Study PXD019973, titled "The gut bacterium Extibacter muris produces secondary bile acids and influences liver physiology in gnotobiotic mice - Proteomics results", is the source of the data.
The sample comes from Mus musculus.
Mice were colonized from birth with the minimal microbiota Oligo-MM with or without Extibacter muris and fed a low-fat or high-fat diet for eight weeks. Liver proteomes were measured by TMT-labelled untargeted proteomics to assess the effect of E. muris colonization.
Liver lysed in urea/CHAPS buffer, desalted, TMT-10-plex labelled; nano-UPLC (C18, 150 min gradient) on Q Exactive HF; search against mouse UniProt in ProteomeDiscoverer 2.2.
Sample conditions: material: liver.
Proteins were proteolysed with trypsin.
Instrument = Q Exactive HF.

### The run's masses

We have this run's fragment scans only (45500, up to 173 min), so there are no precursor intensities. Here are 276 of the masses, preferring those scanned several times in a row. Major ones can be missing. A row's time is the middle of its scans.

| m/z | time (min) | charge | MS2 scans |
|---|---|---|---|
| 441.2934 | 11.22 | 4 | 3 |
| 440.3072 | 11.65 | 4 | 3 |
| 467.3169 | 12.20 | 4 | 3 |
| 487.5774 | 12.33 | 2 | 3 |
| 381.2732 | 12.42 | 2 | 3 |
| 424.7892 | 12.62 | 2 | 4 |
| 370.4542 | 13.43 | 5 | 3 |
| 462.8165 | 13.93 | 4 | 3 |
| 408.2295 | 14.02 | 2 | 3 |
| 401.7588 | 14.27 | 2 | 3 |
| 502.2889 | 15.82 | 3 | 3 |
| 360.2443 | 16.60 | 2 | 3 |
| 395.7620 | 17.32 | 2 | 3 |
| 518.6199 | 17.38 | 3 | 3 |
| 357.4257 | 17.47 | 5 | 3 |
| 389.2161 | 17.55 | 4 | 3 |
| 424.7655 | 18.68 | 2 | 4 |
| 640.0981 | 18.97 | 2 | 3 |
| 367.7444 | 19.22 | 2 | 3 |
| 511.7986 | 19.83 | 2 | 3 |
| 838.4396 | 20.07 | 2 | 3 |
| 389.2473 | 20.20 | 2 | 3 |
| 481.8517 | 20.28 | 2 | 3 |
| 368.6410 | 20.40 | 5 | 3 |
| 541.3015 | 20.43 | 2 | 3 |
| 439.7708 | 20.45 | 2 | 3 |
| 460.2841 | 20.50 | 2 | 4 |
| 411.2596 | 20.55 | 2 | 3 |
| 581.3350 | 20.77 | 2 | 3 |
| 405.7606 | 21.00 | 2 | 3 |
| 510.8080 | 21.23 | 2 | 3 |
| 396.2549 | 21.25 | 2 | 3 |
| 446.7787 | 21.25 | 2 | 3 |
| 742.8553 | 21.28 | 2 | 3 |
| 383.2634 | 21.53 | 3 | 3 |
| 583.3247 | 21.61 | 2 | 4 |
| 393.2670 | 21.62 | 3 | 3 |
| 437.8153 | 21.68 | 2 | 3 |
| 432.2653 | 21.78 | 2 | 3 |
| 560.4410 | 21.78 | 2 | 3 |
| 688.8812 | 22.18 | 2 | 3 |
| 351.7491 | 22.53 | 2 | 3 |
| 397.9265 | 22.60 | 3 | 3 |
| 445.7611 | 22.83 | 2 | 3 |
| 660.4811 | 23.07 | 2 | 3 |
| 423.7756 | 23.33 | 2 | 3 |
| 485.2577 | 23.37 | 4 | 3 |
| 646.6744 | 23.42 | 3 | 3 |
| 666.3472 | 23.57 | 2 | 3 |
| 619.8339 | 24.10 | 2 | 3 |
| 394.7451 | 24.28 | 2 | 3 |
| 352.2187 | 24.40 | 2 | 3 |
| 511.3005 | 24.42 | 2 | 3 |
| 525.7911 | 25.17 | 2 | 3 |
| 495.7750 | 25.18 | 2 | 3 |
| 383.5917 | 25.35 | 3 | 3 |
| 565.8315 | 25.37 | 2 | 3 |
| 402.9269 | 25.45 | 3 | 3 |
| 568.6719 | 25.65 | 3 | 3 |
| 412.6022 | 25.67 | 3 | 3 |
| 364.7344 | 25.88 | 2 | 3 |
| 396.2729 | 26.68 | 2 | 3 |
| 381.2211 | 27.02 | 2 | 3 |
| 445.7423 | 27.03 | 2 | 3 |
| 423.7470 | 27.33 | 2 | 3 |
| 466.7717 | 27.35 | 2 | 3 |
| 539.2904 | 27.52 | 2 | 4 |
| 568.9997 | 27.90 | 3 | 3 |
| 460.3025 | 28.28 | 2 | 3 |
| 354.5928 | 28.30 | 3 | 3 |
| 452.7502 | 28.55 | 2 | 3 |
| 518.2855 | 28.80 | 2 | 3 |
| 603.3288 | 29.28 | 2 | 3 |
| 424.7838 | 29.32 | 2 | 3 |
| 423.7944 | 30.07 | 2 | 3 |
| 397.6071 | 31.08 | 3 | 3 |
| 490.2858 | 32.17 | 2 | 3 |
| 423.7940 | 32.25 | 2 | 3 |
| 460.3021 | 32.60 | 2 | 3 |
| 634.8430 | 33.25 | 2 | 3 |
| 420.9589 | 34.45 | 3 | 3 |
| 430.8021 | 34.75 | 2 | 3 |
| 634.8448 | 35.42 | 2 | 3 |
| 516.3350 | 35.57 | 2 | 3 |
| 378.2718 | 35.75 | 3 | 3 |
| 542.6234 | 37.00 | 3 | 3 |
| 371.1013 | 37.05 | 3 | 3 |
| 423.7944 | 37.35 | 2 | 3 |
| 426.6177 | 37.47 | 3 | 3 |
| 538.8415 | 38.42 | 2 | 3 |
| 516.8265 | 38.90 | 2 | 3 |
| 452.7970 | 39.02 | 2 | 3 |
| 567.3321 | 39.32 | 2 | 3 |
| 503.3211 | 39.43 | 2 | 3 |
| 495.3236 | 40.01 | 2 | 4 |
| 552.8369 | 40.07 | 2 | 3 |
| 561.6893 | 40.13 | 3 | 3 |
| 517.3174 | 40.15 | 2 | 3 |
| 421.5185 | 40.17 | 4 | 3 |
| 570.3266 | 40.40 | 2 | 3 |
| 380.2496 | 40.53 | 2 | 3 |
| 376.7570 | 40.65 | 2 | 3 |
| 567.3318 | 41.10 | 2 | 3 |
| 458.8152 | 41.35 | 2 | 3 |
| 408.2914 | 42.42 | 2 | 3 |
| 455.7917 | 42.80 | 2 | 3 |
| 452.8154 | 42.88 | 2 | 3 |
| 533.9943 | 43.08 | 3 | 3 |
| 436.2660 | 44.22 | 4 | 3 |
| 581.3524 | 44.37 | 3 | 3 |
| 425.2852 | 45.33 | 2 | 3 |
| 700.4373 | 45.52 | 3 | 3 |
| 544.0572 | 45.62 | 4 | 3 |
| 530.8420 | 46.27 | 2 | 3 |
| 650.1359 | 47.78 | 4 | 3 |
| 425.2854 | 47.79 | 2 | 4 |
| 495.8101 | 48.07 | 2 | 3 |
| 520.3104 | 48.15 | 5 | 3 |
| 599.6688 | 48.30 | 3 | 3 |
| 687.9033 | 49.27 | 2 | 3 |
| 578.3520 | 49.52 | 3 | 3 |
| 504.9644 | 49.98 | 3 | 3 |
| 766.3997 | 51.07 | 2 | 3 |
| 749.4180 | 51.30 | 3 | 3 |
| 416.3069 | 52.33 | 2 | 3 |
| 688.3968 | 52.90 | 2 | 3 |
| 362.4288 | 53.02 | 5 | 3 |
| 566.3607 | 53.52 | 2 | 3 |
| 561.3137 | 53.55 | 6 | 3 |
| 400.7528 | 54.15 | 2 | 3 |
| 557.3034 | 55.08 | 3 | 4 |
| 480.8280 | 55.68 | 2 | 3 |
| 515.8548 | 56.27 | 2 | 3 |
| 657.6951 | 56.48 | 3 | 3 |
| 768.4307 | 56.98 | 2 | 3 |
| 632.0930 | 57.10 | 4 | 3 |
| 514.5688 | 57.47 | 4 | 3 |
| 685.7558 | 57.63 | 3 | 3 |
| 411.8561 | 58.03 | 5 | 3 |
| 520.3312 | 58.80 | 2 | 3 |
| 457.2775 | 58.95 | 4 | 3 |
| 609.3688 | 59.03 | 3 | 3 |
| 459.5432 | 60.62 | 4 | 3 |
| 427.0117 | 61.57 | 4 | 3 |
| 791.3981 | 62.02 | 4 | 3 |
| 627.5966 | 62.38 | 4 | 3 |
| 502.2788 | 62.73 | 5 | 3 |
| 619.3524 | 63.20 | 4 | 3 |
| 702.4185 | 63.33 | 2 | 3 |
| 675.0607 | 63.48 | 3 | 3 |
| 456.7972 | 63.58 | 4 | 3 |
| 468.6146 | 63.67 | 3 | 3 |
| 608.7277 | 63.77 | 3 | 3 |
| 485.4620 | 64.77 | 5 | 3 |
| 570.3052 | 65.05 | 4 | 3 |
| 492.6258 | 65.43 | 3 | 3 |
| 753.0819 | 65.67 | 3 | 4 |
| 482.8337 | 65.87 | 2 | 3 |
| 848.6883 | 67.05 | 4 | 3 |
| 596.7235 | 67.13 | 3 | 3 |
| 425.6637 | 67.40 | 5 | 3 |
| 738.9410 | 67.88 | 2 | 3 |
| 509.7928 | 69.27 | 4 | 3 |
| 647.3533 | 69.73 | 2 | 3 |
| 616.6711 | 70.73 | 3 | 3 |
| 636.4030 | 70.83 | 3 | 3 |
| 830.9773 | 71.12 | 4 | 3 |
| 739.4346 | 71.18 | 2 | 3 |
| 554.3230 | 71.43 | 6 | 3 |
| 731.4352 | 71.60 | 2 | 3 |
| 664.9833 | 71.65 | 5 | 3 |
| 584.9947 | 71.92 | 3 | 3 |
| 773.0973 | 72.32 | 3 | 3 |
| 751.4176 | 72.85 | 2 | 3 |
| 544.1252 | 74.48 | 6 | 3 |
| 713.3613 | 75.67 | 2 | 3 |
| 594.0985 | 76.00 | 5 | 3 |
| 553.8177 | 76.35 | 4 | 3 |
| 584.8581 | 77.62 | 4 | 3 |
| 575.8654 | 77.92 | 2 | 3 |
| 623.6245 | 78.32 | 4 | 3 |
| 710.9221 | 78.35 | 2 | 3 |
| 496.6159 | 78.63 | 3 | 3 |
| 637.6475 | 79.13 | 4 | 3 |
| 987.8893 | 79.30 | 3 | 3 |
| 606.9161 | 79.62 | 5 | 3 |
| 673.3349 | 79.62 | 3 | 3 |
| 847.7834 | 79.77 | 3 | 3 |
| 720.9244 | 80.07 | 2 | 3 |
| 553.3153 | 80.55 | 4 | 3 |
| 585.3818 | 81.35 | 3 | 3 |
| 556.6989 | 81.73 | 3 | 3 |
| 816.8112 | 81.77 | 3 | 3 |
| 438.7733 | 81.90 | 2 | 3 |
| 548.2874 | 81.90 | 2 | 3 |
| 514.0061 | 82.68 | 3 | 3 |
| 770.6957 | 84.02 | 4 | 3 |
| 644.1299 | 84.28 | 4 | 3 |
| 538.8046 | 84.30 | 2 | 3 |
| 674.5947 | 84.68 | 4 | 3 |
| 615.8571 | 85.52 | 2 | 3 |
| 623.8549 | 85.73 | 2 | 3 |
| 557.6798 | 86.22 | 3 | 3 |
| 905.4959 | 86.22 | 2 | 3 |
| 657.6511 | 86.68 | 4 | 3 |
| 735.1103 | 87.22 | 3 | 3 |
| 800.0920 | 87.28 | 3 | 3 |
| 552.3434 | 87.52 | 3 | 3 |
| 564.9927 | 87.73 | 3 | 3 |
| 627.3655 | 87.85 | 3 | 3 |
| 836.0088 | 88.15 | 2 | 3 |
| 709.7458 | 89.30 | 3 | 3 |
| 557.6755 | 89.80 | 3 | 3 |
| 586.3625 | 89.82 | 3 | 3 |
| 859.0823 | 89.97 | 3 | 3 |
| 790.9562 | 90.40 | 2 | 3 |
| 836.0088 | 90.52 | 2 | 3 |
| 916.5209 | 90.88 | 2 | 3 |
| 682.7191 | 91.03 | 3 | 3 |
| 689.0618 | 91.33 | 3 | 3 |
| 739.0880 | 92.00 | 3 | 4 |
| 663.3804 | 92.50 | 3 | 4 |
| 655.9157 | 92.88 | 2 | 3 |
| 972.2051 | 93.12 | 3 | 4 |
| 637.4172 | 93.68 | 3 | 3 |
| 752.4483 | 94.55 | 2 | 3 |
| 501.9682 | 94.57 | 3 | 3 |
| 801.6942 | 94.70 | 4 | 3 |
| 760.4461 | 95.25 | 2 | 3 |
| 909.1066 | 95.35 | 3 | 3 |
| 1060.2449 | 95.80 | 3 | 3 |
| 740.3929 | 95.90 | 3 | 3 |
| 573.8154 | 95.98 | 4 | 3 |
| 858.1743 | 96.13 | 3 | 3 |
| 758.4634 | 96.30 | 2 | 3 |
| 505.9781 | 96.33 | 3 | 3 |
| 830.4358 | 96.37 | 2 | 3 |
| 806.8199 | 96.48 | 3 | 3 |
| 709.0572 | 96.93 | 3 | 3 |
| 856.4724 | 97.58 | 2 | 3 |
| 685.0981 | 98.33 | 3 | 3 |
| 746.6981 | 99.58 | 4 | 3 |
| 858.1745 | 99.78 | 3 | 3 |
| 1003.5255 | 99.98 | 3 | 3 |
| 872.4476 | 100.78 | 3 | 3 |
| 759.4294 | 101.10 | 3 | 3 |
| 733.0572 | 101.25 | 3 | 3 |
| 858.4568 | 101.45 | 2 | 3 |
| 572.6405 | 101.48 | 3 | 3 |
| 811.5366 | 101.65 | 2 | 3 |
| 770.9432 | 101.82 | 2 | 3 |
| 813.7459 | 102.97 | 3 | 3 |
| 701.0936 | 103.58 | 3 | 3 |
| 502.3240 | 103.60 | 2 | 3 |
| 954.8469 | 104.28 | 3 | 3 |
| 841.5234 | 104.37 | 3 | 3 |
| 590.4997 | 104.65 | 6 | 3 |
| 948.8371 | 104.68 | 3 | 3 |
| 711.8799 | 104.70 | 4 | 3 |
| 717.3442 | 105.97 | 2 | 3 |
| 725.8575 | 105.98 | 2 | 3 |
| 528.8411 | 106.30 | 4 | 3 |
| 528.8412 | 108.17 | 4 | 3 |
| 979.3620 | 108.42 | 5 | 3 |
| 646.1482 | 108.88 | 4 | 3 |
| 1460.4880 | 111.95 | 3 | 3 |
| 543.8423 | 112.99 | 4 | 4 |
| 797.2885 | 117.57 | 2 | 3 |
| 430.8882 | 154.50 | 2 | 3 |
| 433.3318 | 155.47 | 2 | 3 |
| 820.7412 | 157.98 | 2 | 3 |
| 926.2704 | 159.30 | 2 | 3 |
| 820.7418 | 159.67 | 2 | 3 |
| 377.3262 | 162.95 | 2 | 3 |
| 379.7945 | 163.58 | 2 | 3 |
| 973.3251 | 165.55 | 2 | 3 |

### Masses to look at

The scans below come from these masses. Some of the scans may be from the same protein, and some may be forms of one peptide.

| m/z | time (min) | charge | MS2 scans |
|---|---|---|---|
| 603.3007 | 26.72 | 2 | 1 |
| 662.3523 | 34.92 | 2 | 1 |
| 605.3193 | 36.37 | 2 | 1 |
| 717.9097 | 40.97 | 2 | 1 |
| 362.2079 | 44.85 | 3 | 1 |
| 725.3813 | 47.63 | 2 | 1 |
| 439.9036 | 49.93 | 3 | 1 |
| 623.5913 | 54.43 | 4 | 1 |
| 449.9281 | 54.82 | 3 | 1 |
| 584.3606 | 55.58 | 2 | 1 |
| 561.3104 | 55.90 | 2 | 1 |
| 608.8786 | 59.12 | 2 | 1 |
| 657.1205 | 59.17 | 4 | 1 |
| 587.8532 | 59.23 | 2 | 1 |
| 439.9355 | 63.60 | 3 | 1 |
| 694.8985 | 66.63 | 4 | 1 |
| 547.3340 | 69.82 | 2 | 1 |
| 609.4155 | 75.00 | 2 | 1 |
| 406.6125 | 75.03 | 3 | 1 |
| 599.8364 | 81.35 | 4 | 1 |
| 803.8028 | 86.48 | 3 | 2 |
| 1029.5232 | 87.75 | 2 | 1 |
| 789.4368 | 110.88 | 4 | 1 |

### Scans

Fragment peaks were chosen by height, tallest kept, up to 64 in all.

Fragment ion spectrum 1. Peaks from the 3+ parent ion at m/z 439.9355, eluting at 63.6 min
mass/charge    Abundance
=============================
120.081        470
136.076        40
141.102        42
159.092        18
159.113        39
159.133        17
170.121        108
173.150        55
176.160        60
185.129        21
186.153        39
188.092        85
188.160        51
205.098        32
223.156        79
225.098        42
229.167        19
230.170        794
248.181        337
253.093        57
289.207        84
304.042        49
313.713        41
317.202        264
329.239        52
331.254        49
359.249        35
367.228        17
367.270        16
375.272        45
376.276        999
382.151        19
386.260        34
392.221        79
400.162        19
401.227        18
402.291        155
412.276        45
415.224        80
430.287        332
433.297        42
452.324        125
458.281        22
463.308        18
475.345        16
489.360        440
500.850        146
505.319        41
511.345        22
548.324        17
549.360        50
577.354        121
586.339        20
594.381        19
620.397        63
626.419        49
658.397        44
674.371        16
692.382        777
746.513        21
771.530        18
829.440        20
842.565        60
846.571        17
Fragment annotation:
F immonium	120.081
int(DH-CO)	225.098
intact tag	230.170
int(DH)	253.093
a1	289.207
y3^2	313.713
b1	317.202
y1-NH3	359.249
y1	376.276
int(FDH)	400.162
a2	402.291
b2-H2O	412.276
b5^2	415.224
b2	430.287
y2	489.360
a3	549.360
b3	577.354
y3	626.419
b4-H2O	674.371
b4	692.382
b5	829.440
Match: (+229.16)-SIFDHIK(+229.16) 99%
From: Bcl-2-associated transcription factor 1 (Bclaf1, Q8K019)

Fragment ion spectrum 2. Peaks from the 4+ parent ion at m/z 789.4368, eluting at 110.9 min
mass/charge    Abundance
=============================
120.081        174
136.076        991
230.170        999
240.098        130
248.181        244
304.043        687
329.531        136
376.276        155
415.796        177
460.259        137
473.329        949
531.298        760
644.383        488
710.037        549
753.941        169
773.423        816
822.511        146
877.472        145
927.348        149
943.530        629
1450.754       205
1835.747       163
Fragment annotation:
F immonium	120.081
Y immonium	136.076
intact tag	230.170
y1	376.276
y3^2	415.796
b2	460.259
y2	473.329
b3	531.298
b4	644.383
y8^2	753.941
b5	773.423
b7	943.530
Match: (+229.16)-ETAIELGYLTAEQFDEWVK(+229.16)PK(+229.16) 90%
From: Fumarate hydratase, mitochondrial (Fh, P97807)

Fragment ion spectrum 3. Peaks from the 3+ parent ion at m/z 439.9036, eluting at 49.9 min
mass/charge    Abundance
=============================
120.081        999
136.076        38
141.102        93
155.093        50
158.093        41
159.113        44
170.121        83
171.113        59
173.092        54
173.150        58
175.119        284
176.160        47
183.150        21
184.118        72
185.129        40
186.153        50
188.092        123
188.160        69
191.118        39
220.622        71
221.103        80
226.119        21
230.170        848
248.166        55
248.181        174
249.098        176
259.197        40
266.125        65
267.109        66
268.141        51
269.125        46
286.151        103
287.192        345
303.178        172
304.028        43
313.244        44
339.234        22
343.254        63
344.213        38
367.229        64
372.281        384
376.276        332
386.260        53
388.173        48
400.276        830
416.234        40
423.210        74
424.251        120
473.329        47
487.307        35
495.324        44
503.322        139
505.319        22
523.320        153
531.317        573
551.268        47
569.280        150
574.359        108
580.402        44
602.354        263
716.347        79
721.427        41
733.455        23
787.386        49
Fragment annotation:
F immonium	120.081
y1-NH3	158.093
y1	175.119
y3^2	220.622
intact tag	230.170
int(EH-H2O)	249.098
a1	259.197
int(HQ)	266.125
int(EH)	267.109
y2-NH3	286.151
b1	287.192
y2	303.178
a2	372.281
b2	400.276
y3-NH3	423.210
a3	503.322
b3	531.317
y4-H2O	551.268
y4	569.280
a4	574.359
b4	602.354
y5	716.347
y6	787.386
Match: (+229.16)-GLMAFEHQR 99%
From: Neutral alpha-glucosidase AB (Ganab, Q8BHN3)

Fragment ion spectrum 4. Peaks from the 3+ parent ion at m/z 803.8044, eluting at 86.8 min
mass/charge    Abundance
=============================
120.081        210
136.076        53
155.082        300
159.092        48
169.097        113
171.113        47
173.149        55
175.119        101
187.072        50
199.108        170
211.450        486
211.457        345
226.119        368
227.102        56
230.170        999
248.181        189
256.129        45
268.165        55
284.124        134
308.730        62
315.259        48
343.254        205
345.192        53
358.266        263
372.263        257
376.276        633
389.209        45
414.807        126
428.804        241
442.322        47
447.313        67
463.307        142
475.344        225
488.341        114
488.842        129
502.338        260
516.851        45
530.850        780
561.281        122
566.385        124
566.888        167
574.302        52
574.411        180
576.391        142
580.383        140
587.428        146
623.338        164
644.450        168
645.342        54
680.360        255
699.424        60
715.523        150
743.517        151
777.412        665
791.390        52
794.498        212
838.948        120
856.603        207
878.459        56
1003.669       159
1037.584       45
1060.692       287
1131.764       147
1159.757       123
Fragment annotation:
F immonium	120.081
int(PG)	155.082
int(TP-CO)	171.113
int(TP)	199.108
int(PGA)	226.119
intact tag	230.170
int(TPG)	256.129
y1-H2O	358.266
b3^2	372.263
y1	376.276
y5^2	389.209
b4^2	428.804
y2	463.307
b5^2	502.338
b6^2	530.850
b7^2	580.383
b1	587.428
y3	623.338
b2	644.450
y4	680.360
a3	715.523
b3	743.517
y5	777.412
b4	856.603
y6	878.459
b5	1003.669
b6	1060.692
a7	1131.764
b7	1159.757
Match: (+229.16)-K(+229.16)GVLFGVPGAFTPGC(+57.02)SK(+229.16) 99%
From: Peroxiredoxin-5, mitochondrial (Prdx5, P99029)

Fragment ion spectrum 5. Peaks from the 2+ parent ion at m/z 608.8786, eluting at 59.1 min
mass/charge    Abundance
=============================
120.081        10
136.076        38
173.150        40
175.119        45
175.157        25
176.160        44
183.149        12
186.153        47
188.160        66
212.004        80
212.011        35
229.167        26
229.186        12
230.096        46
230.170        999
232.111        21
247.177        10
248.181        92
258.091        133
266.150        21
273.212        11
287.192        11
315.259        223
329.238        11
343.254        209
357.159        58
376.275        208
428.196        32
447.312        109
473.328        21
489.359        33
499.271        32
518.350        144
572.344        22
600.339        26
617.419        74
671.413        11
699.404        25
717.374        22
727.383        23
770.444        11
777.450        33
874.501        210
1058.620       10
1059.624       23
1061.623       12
Fragment annotation:
intact tag	230.170
a1	315.259
b1	343.254
int(PC(+57.02)V)	357.159
y1	376.275
int(PC(+57.02)VA)	428.196
y2	447.312
y3	518.350
a3	572.344
b3	600.339
y4	617.419
a4	671.413
b4	699.404
b5	770.444
y5	777.450
y6	874.501
Match: (+229.16)-LPC(+57.02)VAAK(+229.16) 99%
From: Citrate synthase, mitochondrial (Cs, Q9CZU6)

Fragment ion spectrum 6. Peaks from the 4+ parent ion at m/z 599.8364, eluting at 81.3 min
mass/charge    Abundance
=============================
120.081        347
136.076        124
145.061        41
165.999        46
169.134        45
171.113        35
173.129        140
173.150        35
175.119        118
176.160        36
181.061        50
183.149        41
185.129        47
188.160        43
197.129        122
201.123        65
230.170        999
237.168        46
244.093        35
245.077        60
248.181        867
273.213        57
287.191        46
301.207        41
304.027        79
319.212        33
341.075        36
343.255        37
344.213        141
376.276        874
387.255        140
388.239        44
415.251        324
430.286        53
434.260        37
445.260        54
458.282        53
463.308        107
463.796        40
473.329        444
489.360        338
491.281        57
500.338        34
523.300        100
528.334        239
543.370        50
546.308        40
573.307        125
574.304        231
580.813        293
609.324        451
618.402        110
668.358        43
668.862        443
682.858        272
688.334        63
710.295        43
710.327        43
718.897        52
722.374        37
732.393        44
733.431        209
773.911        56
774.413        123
Fragment annotation:
F immonium	120.081
intact tag	230.170
b1	343.255
y1	376.276
a2	430.286
b2	458.282
y2	489.360
b5^2	523.300
b3	573.307
b6^2	580.813
b7^2	609.324
y3	618.402
b8^2	682.858
b4	688.334
b9^2	732.393
y4	733.431
b10-H2O^2	773.911
Match: (+229.16)-IDDDK(+229.16)DGFVTVDELK(+229.16) 99%
From: Calumenin (Calu, O35887)

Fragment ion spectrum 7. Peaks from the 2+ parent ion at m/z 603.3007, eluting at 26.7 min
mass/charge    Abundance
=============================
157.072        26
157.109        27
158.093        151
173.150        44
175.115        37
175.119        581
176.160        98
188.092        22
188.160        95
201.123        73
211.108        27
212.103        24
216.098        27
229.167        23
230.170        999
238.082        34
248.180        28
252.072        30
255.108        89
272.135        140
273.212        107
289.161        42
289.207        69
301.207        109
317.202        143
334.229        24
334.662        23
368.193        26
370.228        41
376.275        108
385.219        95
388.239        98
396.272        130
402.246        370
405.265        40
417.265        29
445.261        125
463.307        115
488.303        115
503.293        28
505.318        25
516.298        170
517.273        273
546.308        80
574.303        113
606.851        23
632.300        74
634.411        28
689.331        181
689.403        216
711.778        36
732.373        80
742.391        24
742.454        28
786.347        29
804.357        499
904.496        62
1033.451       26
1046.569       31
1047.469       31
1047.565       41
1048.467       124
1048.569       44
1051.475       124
Fragment annotation:
y1-H2O	157.109
y1-NH3	158.093
y1	175.119
intact tag	230.170
y2-NH3	272.135
y2	289.161
a1	289.207
b1	317.202
y3-NH3	385.219
y3	402.246
a2	417.265
b2	445.261
y4	517.273
a3	546.308
b3	574.303
y5	632.300
b4	689.331
b5-H2O	786.347
b5	804.357
Match: (+229.16)-SQEDDLNR 99%
From: Epidermal growth factor receptor substrate 15-like 1 (Eps15l1, Q60902)

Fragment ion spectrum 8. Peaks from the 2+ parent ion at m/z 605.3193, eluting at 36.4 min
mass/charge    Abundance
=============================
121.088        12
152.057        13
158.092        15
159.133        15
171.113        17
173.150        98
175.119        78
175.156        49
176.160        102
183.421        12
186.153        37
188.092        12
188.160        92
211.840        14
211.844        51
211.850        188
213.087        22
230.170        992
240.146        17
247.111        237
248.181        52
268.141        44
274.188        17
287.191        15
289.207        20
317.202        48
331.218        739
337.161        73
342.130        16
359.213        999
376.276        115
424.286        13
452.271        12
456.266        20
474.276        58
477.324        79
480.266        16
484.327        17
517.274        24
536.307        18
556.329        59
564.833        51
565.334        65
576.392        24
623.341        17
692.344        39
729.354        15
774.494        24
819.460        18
Fragment annotation: -
Match: not identified

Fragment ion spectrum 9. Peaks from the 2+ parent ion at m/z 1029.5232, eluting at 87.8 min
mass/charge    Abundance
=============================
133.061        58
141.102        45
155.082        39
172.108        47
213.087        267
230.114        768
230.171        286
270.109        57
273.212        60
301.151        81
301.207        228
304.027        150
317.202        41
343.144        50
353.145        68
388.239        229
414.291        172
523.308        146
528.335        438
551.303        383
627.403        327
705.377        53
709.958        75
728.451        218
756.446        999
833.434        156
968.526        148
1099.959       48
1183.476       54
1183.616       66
Fragment annotation:
y1	133.061
y2-NH3	213.087
y2	230.114
intact tag	230.171
int(PDG)	270.109
a1	273.212
y3	301.151
b1	301.207
b2	414.291
b3	528.335
b4	627.403
a5	728.451
b5	756.446
b7	968.526
b10	1183.616
Match: (+229.16)-ALNVEPDGTGLTC(+57.02)SLAPN 99%
From: Peroxiredoxin-5, mitochondrial (Prdx5, P99029)

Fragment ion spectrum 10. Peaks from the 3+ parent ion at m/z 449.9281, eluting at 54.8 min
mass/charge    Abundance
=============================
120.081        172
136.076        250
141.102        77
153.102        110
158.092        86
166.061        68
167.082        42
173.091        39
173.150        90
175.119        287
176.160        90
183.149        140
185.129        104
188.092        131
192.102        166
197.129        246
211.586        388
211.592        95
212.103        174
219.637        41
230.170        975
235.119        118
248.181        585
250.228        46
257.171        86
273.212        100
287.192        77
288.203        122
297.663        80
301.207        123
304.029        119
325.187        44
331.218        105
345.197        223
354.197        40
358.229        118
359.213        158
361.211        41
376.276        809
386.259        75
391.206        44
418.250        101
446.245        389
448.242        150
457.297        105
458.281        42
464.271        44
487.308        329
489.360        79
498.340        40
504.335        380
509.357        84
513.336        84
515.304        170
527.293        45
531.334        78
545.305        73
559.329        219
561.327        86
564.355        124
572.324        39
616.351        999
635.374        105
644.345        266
Fragment annotation:
intact tag	230.170
b1	345.197
y1	376.276
a2	418.250
b2	446.245
y2-NH3	487.308
y2	504.335
a3	531.334
b3	559.329
b4	616.351
y3	635.374
Match: (+229.16)-DTLGPMQK(+229.16) 99%
From: Eukaryotic translation initiation factor 3 subunit G (Eif3g, Q9Z1D1)

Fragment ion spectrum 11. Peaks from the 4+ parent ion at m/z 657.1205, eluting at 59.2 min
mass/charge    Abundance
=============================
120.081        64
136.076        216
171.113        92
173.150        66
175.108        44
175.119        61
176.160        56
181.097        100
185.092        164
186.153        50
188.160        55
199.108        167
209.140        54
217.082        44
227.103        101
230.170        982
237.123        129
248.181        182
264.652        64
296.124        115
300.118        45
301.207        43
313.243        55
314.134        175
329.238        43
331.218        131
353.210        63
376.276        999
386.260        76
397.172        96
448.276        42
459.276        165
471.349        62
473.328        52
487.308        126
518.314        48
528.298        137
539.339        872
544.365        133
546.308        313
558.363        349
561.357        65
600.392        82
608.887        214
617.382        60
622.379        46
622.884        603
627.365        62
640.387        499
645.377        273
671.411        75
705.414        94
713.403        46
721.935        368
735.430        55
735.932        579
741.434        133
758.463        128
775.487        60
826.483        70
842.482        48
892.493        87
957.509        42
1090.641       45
Fragment annotation:
Y immonium	136.076
int(PT-CO)	171.113
int(PT-H2O)	181.097
int(PT)	199.108
int(TD)	217.082
int(EP)	227.103
intact tag	230.170
int(PTD-H2O)	296.124
int(PTD)	314.134
b1	331.218
y1	376.276
b2	459.276
int(LK(+229.16))	471.349
int(K(+229.16)E)	487.308
a3	518.314
b3-H2O	528.298
y2	539.339
b3	546.308
b6^2	558.363
int(LK(+229.16)E)	600.392
a4	617.382
y3-H2O	622.379
b7^2	622.884
b4-H2O	627.365
y3	640.387
b4	645.377
b8^2	671.411
int(K(+229.16)EPE)	713.403
b9^2	735.932
y4	741.434
b5	758.463
y5	842.482
b12^2	892.493
y6	957.509
Match: (+229.16)-TQSVLK(+229.16)EPEPTDTTTYK(+229.16) 99%
From: NADH dehydrogenase [ubiquinone] flavoprotein 3, mitochondrial (Ndufv3, Q8BK30)

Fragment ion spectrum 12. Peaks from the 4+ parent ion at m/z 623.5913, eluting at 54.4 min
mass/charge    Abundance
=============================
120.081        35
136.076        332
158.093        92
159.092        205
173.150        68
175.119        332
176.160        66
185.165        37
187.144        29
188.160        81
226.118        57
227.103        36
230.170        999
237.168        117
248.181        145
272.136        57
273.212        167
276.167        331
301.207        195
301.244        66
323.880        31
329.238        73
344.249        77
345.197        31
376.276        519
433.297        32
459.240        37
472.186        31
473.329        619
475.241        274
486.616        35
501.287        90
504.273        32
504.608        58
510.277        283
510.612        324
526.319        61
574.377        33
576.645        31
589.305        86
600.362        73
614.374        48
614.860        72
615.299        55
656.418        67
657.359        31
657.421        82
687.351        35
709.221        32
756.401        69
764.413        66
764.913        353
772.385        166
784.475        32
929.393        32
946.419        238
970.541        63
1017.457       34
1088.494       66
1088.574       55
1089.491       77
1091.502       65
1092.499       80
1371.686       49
Fragment annotation:
Y immonium	136.076
W immonium	159.092
intact tag	230.170
y2^2	237.168
b4^3	323.880
y1	376.276
y2	473.329
b8^3	510.277
b8^3 13C	510.612
y3	574.377
b8-NH3^2	756.401
b8^2	764.913
Match: (+229.16)-RPK(+229.16)EEEWDPEYTPK(+229.16) 55%
From: Bcl-2-associated transcription factor 1 (Bclaf1, Q8K019), if the peptide is right

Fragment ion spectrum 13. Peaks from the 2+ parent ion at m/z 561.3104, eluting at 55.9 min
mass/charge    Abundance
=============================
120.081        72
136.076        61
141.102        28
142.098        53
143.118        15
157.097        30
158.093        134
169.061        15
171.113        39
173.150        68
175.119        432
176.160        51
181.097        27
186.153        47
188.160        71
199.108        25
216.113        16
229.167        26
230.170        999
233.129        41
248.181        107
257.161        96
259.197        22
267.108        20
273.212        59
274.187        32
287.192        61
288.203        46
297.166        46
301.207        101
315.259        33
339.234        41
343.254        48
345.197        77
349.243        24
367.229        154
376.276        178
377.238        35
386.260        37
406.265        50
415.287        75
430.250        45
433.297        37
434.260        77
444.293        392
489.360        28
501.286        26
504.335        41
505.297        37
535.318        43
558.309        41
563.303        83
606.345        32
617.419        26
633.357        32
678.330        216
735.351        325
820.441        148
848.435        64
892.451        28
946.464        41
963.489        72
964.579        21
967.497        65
Fragment annotation:
F immonium	120.081
y1-NH3	158.093
y1	175.119
intact tag	230.170
y2-NH3	257.161
a1	259.197
y2	274.187
b1	287.192
a2	406.265
b2	434.260
y4	444.293
b3	563.303
b4	678.330
b5	735.351
a6	820.441
b6	848.435
Match: (+229.16)-GFEDGIVR 99%
From: NFU1 iron-sulfur cluster scaffold homolog, mitochondrial (Nfu1, Q9QZ23)

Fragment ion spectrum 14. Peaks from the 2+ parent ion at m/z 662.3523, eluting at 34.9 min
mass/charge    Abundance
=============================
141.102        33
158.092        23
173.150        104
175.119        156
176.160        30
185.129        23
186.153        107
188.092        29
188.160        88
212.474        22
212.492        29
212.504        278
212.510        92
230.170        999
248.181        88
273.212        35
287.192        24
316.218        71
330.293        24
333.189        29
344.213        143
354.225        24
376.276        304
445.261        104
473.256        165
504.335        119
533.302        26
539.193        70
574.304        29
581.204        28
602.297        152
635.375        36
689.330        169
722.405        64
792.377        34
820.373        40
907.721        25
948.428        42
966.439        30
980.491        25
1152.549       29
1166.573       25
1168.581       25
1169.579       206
Fragment annotation:
intact tag	230.170
a1	316.218
b1	344.213
y1	376.276
a2	445.261
b2	473.256
y2	504.335
a3	574.304
b3	602.297
y3	635.375
b4	689.330
y4	722.405
a5	792.377
b5	820.373
b6	948.428
y6	980.491
Match: (+229.16)-NEESMQK(+229.16) 99%
From: Cytochrome P450 7B1 (Cyp7b1, Q60991)

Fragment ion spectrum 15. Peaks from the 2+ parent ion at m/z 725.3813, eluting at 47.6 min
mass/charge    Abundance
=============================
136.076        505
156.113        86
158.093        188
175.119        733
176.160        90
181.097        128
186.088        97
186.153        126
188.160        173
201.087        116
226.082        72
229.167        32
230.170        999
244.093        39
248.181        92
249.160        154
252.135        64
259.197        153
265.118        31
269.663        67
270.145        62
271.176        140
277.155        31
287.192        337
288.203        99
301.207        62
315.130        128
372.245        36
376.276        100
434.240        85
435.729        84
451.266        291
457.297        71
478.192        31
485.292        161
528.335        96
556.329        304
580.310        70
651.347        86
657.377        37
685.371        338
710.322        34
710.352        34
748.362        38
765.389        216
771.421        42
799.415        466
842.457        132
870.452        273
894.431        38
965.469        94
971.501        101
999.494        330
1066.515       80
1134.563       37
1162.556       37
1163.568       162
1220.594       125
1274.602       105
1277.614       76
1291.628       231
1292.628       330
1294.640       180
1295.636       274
Fragment annotation:
Y immonium	136.076
y1-NH3	158.093
y1	175.119
int(NA)	186.088
int(AE)	201.087
int(EN-H2O)	226.082
intact tag	230.170
int(EN)	244.093
int(YL-CO)	249.160
int(PTA-H2O)	252.135
a1	259.197
int(PTA)	270.145
y2-NH3	271.176
int(YL)	277.155
b1	287.192
y2	288.203
int(AEN)	315.130
y3-NH3	434.240
y3	451.266
a3	457.297
int(NAEY)	478.192
b3	485.292
a4	528.335
b4	556.329
y4	580.310
y5	651.347
a5	657.377
b5	685.371
y6-NH3	748.362
y6	765.389
a6	771.421
b6	799.415
a7	842.457
b7	870.452
y7	894.431
y8	965.469
a8	971.501
b8	999.494
y9	1066.515
a9	1134.563
b9	1162.556
y10	1163.568
Match: (+229.16)-GPTAENAEYLR 99%
From: Epidermal growth factor receptor (Egfr, Q01279)

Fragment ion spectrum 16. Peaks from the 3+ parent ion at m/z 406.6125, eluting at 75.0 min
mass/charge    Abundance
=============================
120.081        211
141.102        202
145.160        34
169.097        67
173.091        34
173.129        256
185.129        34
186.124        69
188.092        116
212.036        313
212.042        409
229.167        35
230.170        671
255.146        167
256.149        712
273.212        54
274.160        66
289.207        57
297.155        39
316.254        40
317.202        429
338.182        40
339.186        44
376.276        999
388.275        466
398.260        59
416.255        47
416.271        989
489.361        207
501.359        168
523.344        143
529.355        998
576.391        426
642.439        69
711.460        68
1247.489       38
Fragment annotation:
intact tag	230.170
a1	289.207
b1	317.202
y1	376.276
a2	388.275
b2-H2O	398.260
b2	416.271
y2	489.361
a3	501.359
b3	529.355
y3	576.391
b4	642.439
b5-H2O	711.460
Match: (+229.16)-SVLISLK(+229.16) 99%
From: Clathrin light chain A (Clta, O08585) (or a close relative)

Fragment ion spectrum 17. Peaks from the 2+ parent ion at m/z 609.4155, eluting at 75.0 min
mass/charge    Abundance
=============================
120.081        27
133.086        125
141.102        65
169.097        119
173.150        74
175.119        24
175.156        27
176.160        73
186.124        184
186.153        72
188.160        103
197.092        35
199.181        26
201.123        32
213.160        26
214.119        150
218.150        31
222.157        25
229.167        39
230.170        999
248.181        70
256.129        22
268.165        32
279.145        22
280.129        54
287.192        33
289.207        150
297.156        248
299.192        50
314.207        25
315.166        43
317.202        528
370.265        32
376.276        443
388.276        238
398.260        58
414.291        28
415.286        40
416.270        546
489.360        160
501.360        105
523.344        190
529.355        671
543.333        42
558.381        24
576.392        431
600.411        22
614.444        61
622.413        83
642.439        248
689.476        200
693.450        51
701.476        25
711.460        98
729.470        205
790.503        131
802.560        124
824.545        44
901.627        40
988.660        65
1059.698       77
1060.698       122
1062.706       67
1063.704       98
Same neutral mass as scan 16, at another charge and at about the same time. The peaks in common include scan 16's b1, b2, b3, b4, y1, y2 and y3.
Fragment annotation:
int(IS)	201.123
int(VL)	213.160
intact tag	230.170
a1	289.207
int(LIS)	314.207
b1	317.202
y1	376.276
a2	388.276
b2-H2O	398.260
b2	416.270
y2	489.360
a3	501.360
b3	529.355
y3-H2O	558.381
y3	576.392
parent-H2O^2	600.411
a4	614.444
b4	642.439
y4	689.476
a5	701.476
b5-H2O	711.460
b5	729.470
y5	802.560
b6-H2O	824.545
y6	901.627
Match: (+229.16)-SVLISLK(+229.16) 99%
From: Clathrin light chain A (Clta, O08585) (or a close relative)

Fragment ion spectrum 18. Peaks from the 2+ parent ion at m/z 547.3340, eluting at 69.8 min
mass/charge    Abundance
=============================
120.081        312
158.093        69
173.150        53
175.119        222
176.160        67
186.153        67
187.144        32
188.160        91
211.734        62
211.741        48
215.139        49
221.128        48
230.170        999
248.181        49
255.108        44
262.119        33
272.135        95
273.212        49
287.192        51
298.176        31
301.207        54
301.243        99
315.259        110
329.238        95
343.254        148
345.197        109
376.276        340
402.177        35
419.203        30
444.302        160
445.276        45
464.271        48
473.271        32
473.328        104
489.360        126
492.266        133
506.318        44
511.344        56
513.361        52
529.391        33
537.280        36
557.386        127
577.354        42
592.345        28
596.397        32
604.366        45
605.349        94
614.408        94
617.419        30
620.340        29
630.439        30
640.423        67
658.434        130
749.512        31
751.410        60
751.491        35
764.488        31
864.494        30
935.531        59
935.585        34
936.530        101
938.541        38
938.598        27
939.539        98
Fragment annotation:
F immonium	120.081
y1-NH3	158.093
y1	175.119
intact tag	230.170
y2-NH3	272.135
a1	315.259
b1	343.254
y3-NH3	419.203
b2	444.302
a3	529.391
y4	537.280
b3	557.386
a4	630.439
b4-H2O	640.423
b4	658.434
y6	751.410
Match: (+229.16)-LTLTFNR 99%
From: ATP synthase F(1) complex subunit gamma, mitochondrial (Atp5f1c, Q91VR2)

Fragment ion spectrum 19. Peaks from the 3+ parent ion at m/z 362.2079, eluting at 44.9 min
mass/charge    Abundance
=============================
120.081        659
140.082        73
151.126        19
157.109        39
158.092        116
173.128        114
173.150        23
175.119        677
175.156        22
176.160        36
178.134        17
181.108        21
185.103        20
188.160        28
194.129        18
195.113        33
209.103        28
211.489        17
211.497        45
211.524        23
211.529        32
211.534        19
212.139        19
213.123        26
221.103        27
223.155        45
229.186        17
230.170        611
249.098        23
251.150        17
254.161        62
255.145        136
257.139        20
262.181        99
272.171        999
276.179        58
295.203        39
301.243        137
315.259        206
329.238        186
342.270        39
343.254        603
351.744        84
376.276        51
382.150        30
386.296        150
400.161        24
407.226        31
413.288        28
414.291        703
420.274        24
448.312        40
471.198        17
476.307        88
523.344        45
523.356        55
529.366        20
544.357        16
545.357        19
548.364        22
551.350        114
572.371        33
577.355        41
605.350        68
Fragment annotation:
F immonium	120.081
y1-H2O	157.109
y1-NH3	158.092
y1	175.119
int(AH-CO)	181.108
int(AH)	209.103
intact tag	230.170
y2-H2O	254.161
y2-NH3	255.145
y2	272.171
b3^2	276.179
a1	315.259
b1	343.254
a2	386.296
int(HFD)	400.161
b5^2	407.226
b2	414.291
int(AHFD)	471.198
a3	523.356
b3	551.350
Match: (+229.16)-LAHFDPR 90%
From: Glycerol-3-phosphate dehydrogenase [NAD(+)], cytoplasmic (Gpd1, P13707)

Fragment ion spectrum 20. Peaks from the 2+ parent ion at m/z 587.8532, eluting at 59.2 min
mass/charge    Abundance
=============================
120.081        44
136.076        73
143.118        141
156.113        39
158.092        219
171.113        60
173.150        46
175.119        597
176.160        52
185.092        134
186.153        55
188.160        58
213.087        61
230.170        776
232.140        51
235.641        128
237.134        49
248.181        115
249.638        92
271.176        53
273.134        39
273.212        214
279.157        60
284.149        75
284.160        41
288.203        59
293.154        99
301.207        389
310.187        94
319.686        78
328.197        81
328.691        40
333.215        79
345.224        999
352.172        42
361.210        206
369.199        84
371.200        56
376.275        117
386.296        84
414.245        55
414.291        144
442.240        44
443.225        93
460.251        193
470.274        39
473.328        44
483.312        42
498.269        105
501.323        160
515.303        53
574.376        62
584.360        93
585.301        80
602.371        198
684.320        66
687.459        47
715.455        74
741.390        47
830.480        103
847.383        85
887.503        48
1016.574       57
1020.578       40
Fragment annotation:
int(GL-CO)	143.118
y1-NH3	158.092
int(GL)	171.113
y1	175.119
intact tag	230.170
y2-NH3	271.176
a1	273.212
y2	288.203
b1	301.207
y3-NH3	328.197
y6-H2O^2	328.691
y3	345.224
a2	386.296
b2	414.291
y4-H2O	442.240
y4-NH3	443.225
y4	460.251
a3	473.328
b3-H2O	483.312
b3	501.323
a4	574.376
b4-H2O	584.360
b4	602.371
a5	687.459
b5	715.455
b6	830.480
b7	887.503
Match: (+229.16)-AISTLN(+0.98)GLR 99%
From: ELAV-like protein 1 (Elavl1, P70372)

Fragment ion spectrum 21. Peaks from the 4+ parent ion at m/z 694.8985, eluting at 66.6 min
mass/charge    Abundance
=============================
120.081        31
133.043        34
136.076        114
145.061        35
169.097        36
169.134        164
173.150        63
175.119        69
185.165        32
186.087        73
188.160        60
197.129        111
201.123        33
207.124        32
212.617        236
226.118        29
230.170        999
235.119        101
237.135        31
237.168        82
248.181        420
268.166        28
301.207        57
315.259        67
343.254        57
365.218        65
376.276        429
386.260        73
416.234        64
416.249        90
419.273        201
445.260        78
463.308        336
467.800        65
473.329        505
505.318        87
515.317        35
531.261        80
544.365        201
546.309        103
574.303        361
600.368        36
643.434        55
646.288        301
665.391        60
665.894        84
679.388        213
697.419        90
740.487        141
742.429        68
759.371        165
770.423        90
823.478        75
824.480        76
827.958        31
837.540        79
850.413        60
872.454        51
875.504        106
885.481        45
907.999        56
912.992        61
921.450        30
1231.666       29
Fragment annotation:
intact tag	230.170
y2^2	237.168
int(PVA)	268.166
b1	301.207
int(PPVA)	365.218
y1	376.276
b2	416.234
y6^2	419.273
y7^2	467.800
y2	473.329
b3	531.261
y3	544.365
y4	643.434
b4	646.288
b8^2	679.388
y5	740.487
b5	759.371
b11^2	827.958
y6	837.540
b6	872.454
b13-H2O^2	912.992
Match: (+229.16)-ADDDIIQK(+229.16)PAETSPPPVAPK(+229.16) 99%
From: Cordon-bleu protein-like 1 (Cobll1, Q3UMF0)

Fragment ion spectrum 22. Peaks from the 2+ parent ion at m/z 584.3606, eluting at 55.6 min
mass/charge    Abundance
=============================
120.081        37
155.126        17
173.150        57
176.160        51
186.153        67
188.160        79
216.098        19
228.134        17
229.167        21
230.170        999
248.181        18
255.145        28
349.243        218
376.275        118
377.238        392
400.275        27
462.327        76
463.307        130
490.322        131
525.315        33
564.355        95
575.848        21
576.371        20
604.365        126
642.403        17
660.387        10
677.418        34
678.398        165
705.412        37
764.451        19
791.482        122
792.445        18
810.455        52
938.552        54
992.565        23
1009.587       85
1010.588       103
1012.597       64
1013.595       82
Fragment annotation:
F immonium	120.081
int(GGT)	216.098
int(LGG)	228.134
intact tag	230.170
a1	349.243
y1	376.275
b1	377.238
a2	462.327
y2	463.307
b2	490.322
y3	564.355
parent-NH3^2	575.848
a4	576.371
b4	604.365
y5-H2O	660.387
a5	677.418
y5	678.398
b5	705.412
a6	764.451
y6	791.482
b6	792.445
Match: (+229.16)-FLGGTSK(+229.16) 70%

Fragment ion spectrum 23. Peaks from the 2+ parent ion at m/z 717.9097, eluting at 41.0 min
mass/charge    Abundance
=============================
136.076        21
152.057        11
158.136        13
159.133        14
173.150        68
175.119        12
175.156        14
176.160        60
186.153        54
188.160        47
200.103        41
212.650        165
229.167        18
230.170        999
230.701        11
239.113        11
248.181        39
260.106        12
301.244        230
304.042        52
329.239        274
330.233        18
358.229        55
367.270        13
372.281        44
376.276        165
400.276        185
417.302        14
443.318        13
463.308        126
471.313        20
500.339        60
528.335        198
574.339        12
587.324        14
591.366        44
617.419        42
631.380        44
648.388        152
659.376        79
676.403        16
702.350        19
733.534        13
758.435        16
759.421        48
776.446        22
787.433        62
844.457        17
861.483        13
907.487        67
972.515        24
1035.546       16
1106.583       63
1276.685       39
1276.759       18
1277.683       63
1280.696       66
Fragment annotation:
int(AQ)	200.103
intact tag	230.170
int(QM)	260.106
a1	301.244
b1	329.239
a2	372.281
y1	376.276
b2	400.276
y2	463.308
a3	500.339
b3	528.335
y3-NH3	574.339
y3	591.366
a4	631.380
y4	648.388
b4	659.376
y5-H2O	758.435
y5-NH3	759.421
y5	776.446
b5	787.433
b6	844.457
y6	907.487
b7	972.515
y7	1035.546
y8	1106.583
Match: (+229.16)-VAQMQGQSK(+229.16) 99%
From: Cytochrome P450 7B1 (Cyp7b1, Q60991)

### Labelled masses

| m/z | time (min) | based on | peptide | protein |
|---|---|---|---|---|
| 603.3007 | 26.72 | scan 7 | (+229.16)-SQEDDLNR | Eps15l1 |
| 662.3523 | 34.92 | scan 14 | (+229.16)-NEESMQK(+229.16) | Cyp7b1 |
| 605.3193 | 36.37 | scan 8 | not assigned | - |
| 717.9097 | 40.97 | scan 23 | (+229.16)-VAQMQGQSK(+229.16) | Cyp7b1 |
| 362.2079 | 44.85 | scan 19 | (+229.16)-LAHFDPR | Gpd1 |
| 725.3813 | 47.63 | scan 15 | (+229.16)-GPTAENAEYLR | Egfr |
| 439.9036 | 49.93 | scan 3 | (+229.16)-GLMAFEHQR | Ganab |
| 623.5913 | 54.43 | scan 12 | (+229.16)-RPK(+229.16)EEEWDPEYTPK(+229.16) (uncertain) | Bclaf1, if the peptide is right |
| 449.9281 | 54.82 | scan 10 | (+229.16)-DTLGPMQK(+229.16) | Eif3g |
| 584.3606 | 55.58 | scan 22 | (+229.16)-FLGGTSK(+229.16) (uncertain) | - |
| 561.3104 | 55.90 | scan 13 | (+229.16)-GFEDGIVR | Nfu1 |
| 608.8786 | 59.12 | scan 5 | (+229.16)-LPC(+57.02)VAAK(+229.16) | Cs |
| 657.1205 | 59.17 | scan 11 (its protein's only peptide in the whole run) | (+229.16)-TQSVLK(+229.16)EPEPTDTTTYK(+229.16) | Ndufv3 (rests on one peptide) |
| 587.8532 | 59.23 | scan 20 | (+229.16)-AISTLN(+0.98)GLR | Elavl1 |
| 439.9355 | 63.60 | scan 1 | (+229.16)-SIFDHIK(+229.16) | Bclaf1 |
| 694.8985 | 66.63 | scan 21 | (+229.16)-ADDDIIQK(+229.16)PAETSPPPVAPK(+229.16) | Cobll1 |
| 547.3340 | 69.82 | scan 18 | (+229.16)-LTLTFNR | Atp5f1c |
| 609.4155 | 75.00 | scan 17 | (+229.16)-SVLISLK(+229.16) | Clta (or a close relative) |
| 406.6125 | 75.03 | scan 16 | (+229.16)-SVLISLK(+229.16) | Clta (or a close relative) |
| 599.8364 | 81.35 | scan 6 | (+229.16)-IDDDK(+229.16)DGFVTVDELK(+229.16) | Calu |
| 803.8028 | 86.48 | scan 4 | (+229.16)-K(+229.16)GVLFGVPGAFTPGC(+57.02)SK(+229.16) | Prdx5 |
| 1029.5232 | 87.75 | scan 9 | (+229.16)-ALNVEPDGTGLTC(+57.02)SLAPN | Prdx5 |
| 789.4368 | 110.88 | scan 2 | (+229.16)-ETAIELGYLTAEQFDEWVK(+229.16)PK(+229.16) | Fh |

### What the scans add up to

- Scans 4 and 9: 2 peptides of Peroxiredoxin-5, mitochondrial (Prdx5, P99029). These scans cover residues 82-98 and 188-205 of its 210 residues.
- Scans 14 and 23: 2 peptides of Cytochrome P450 7B1 (Cyp7b1, Q60991). These scans cover residues 235-241 and 252-260 of its 507 residues.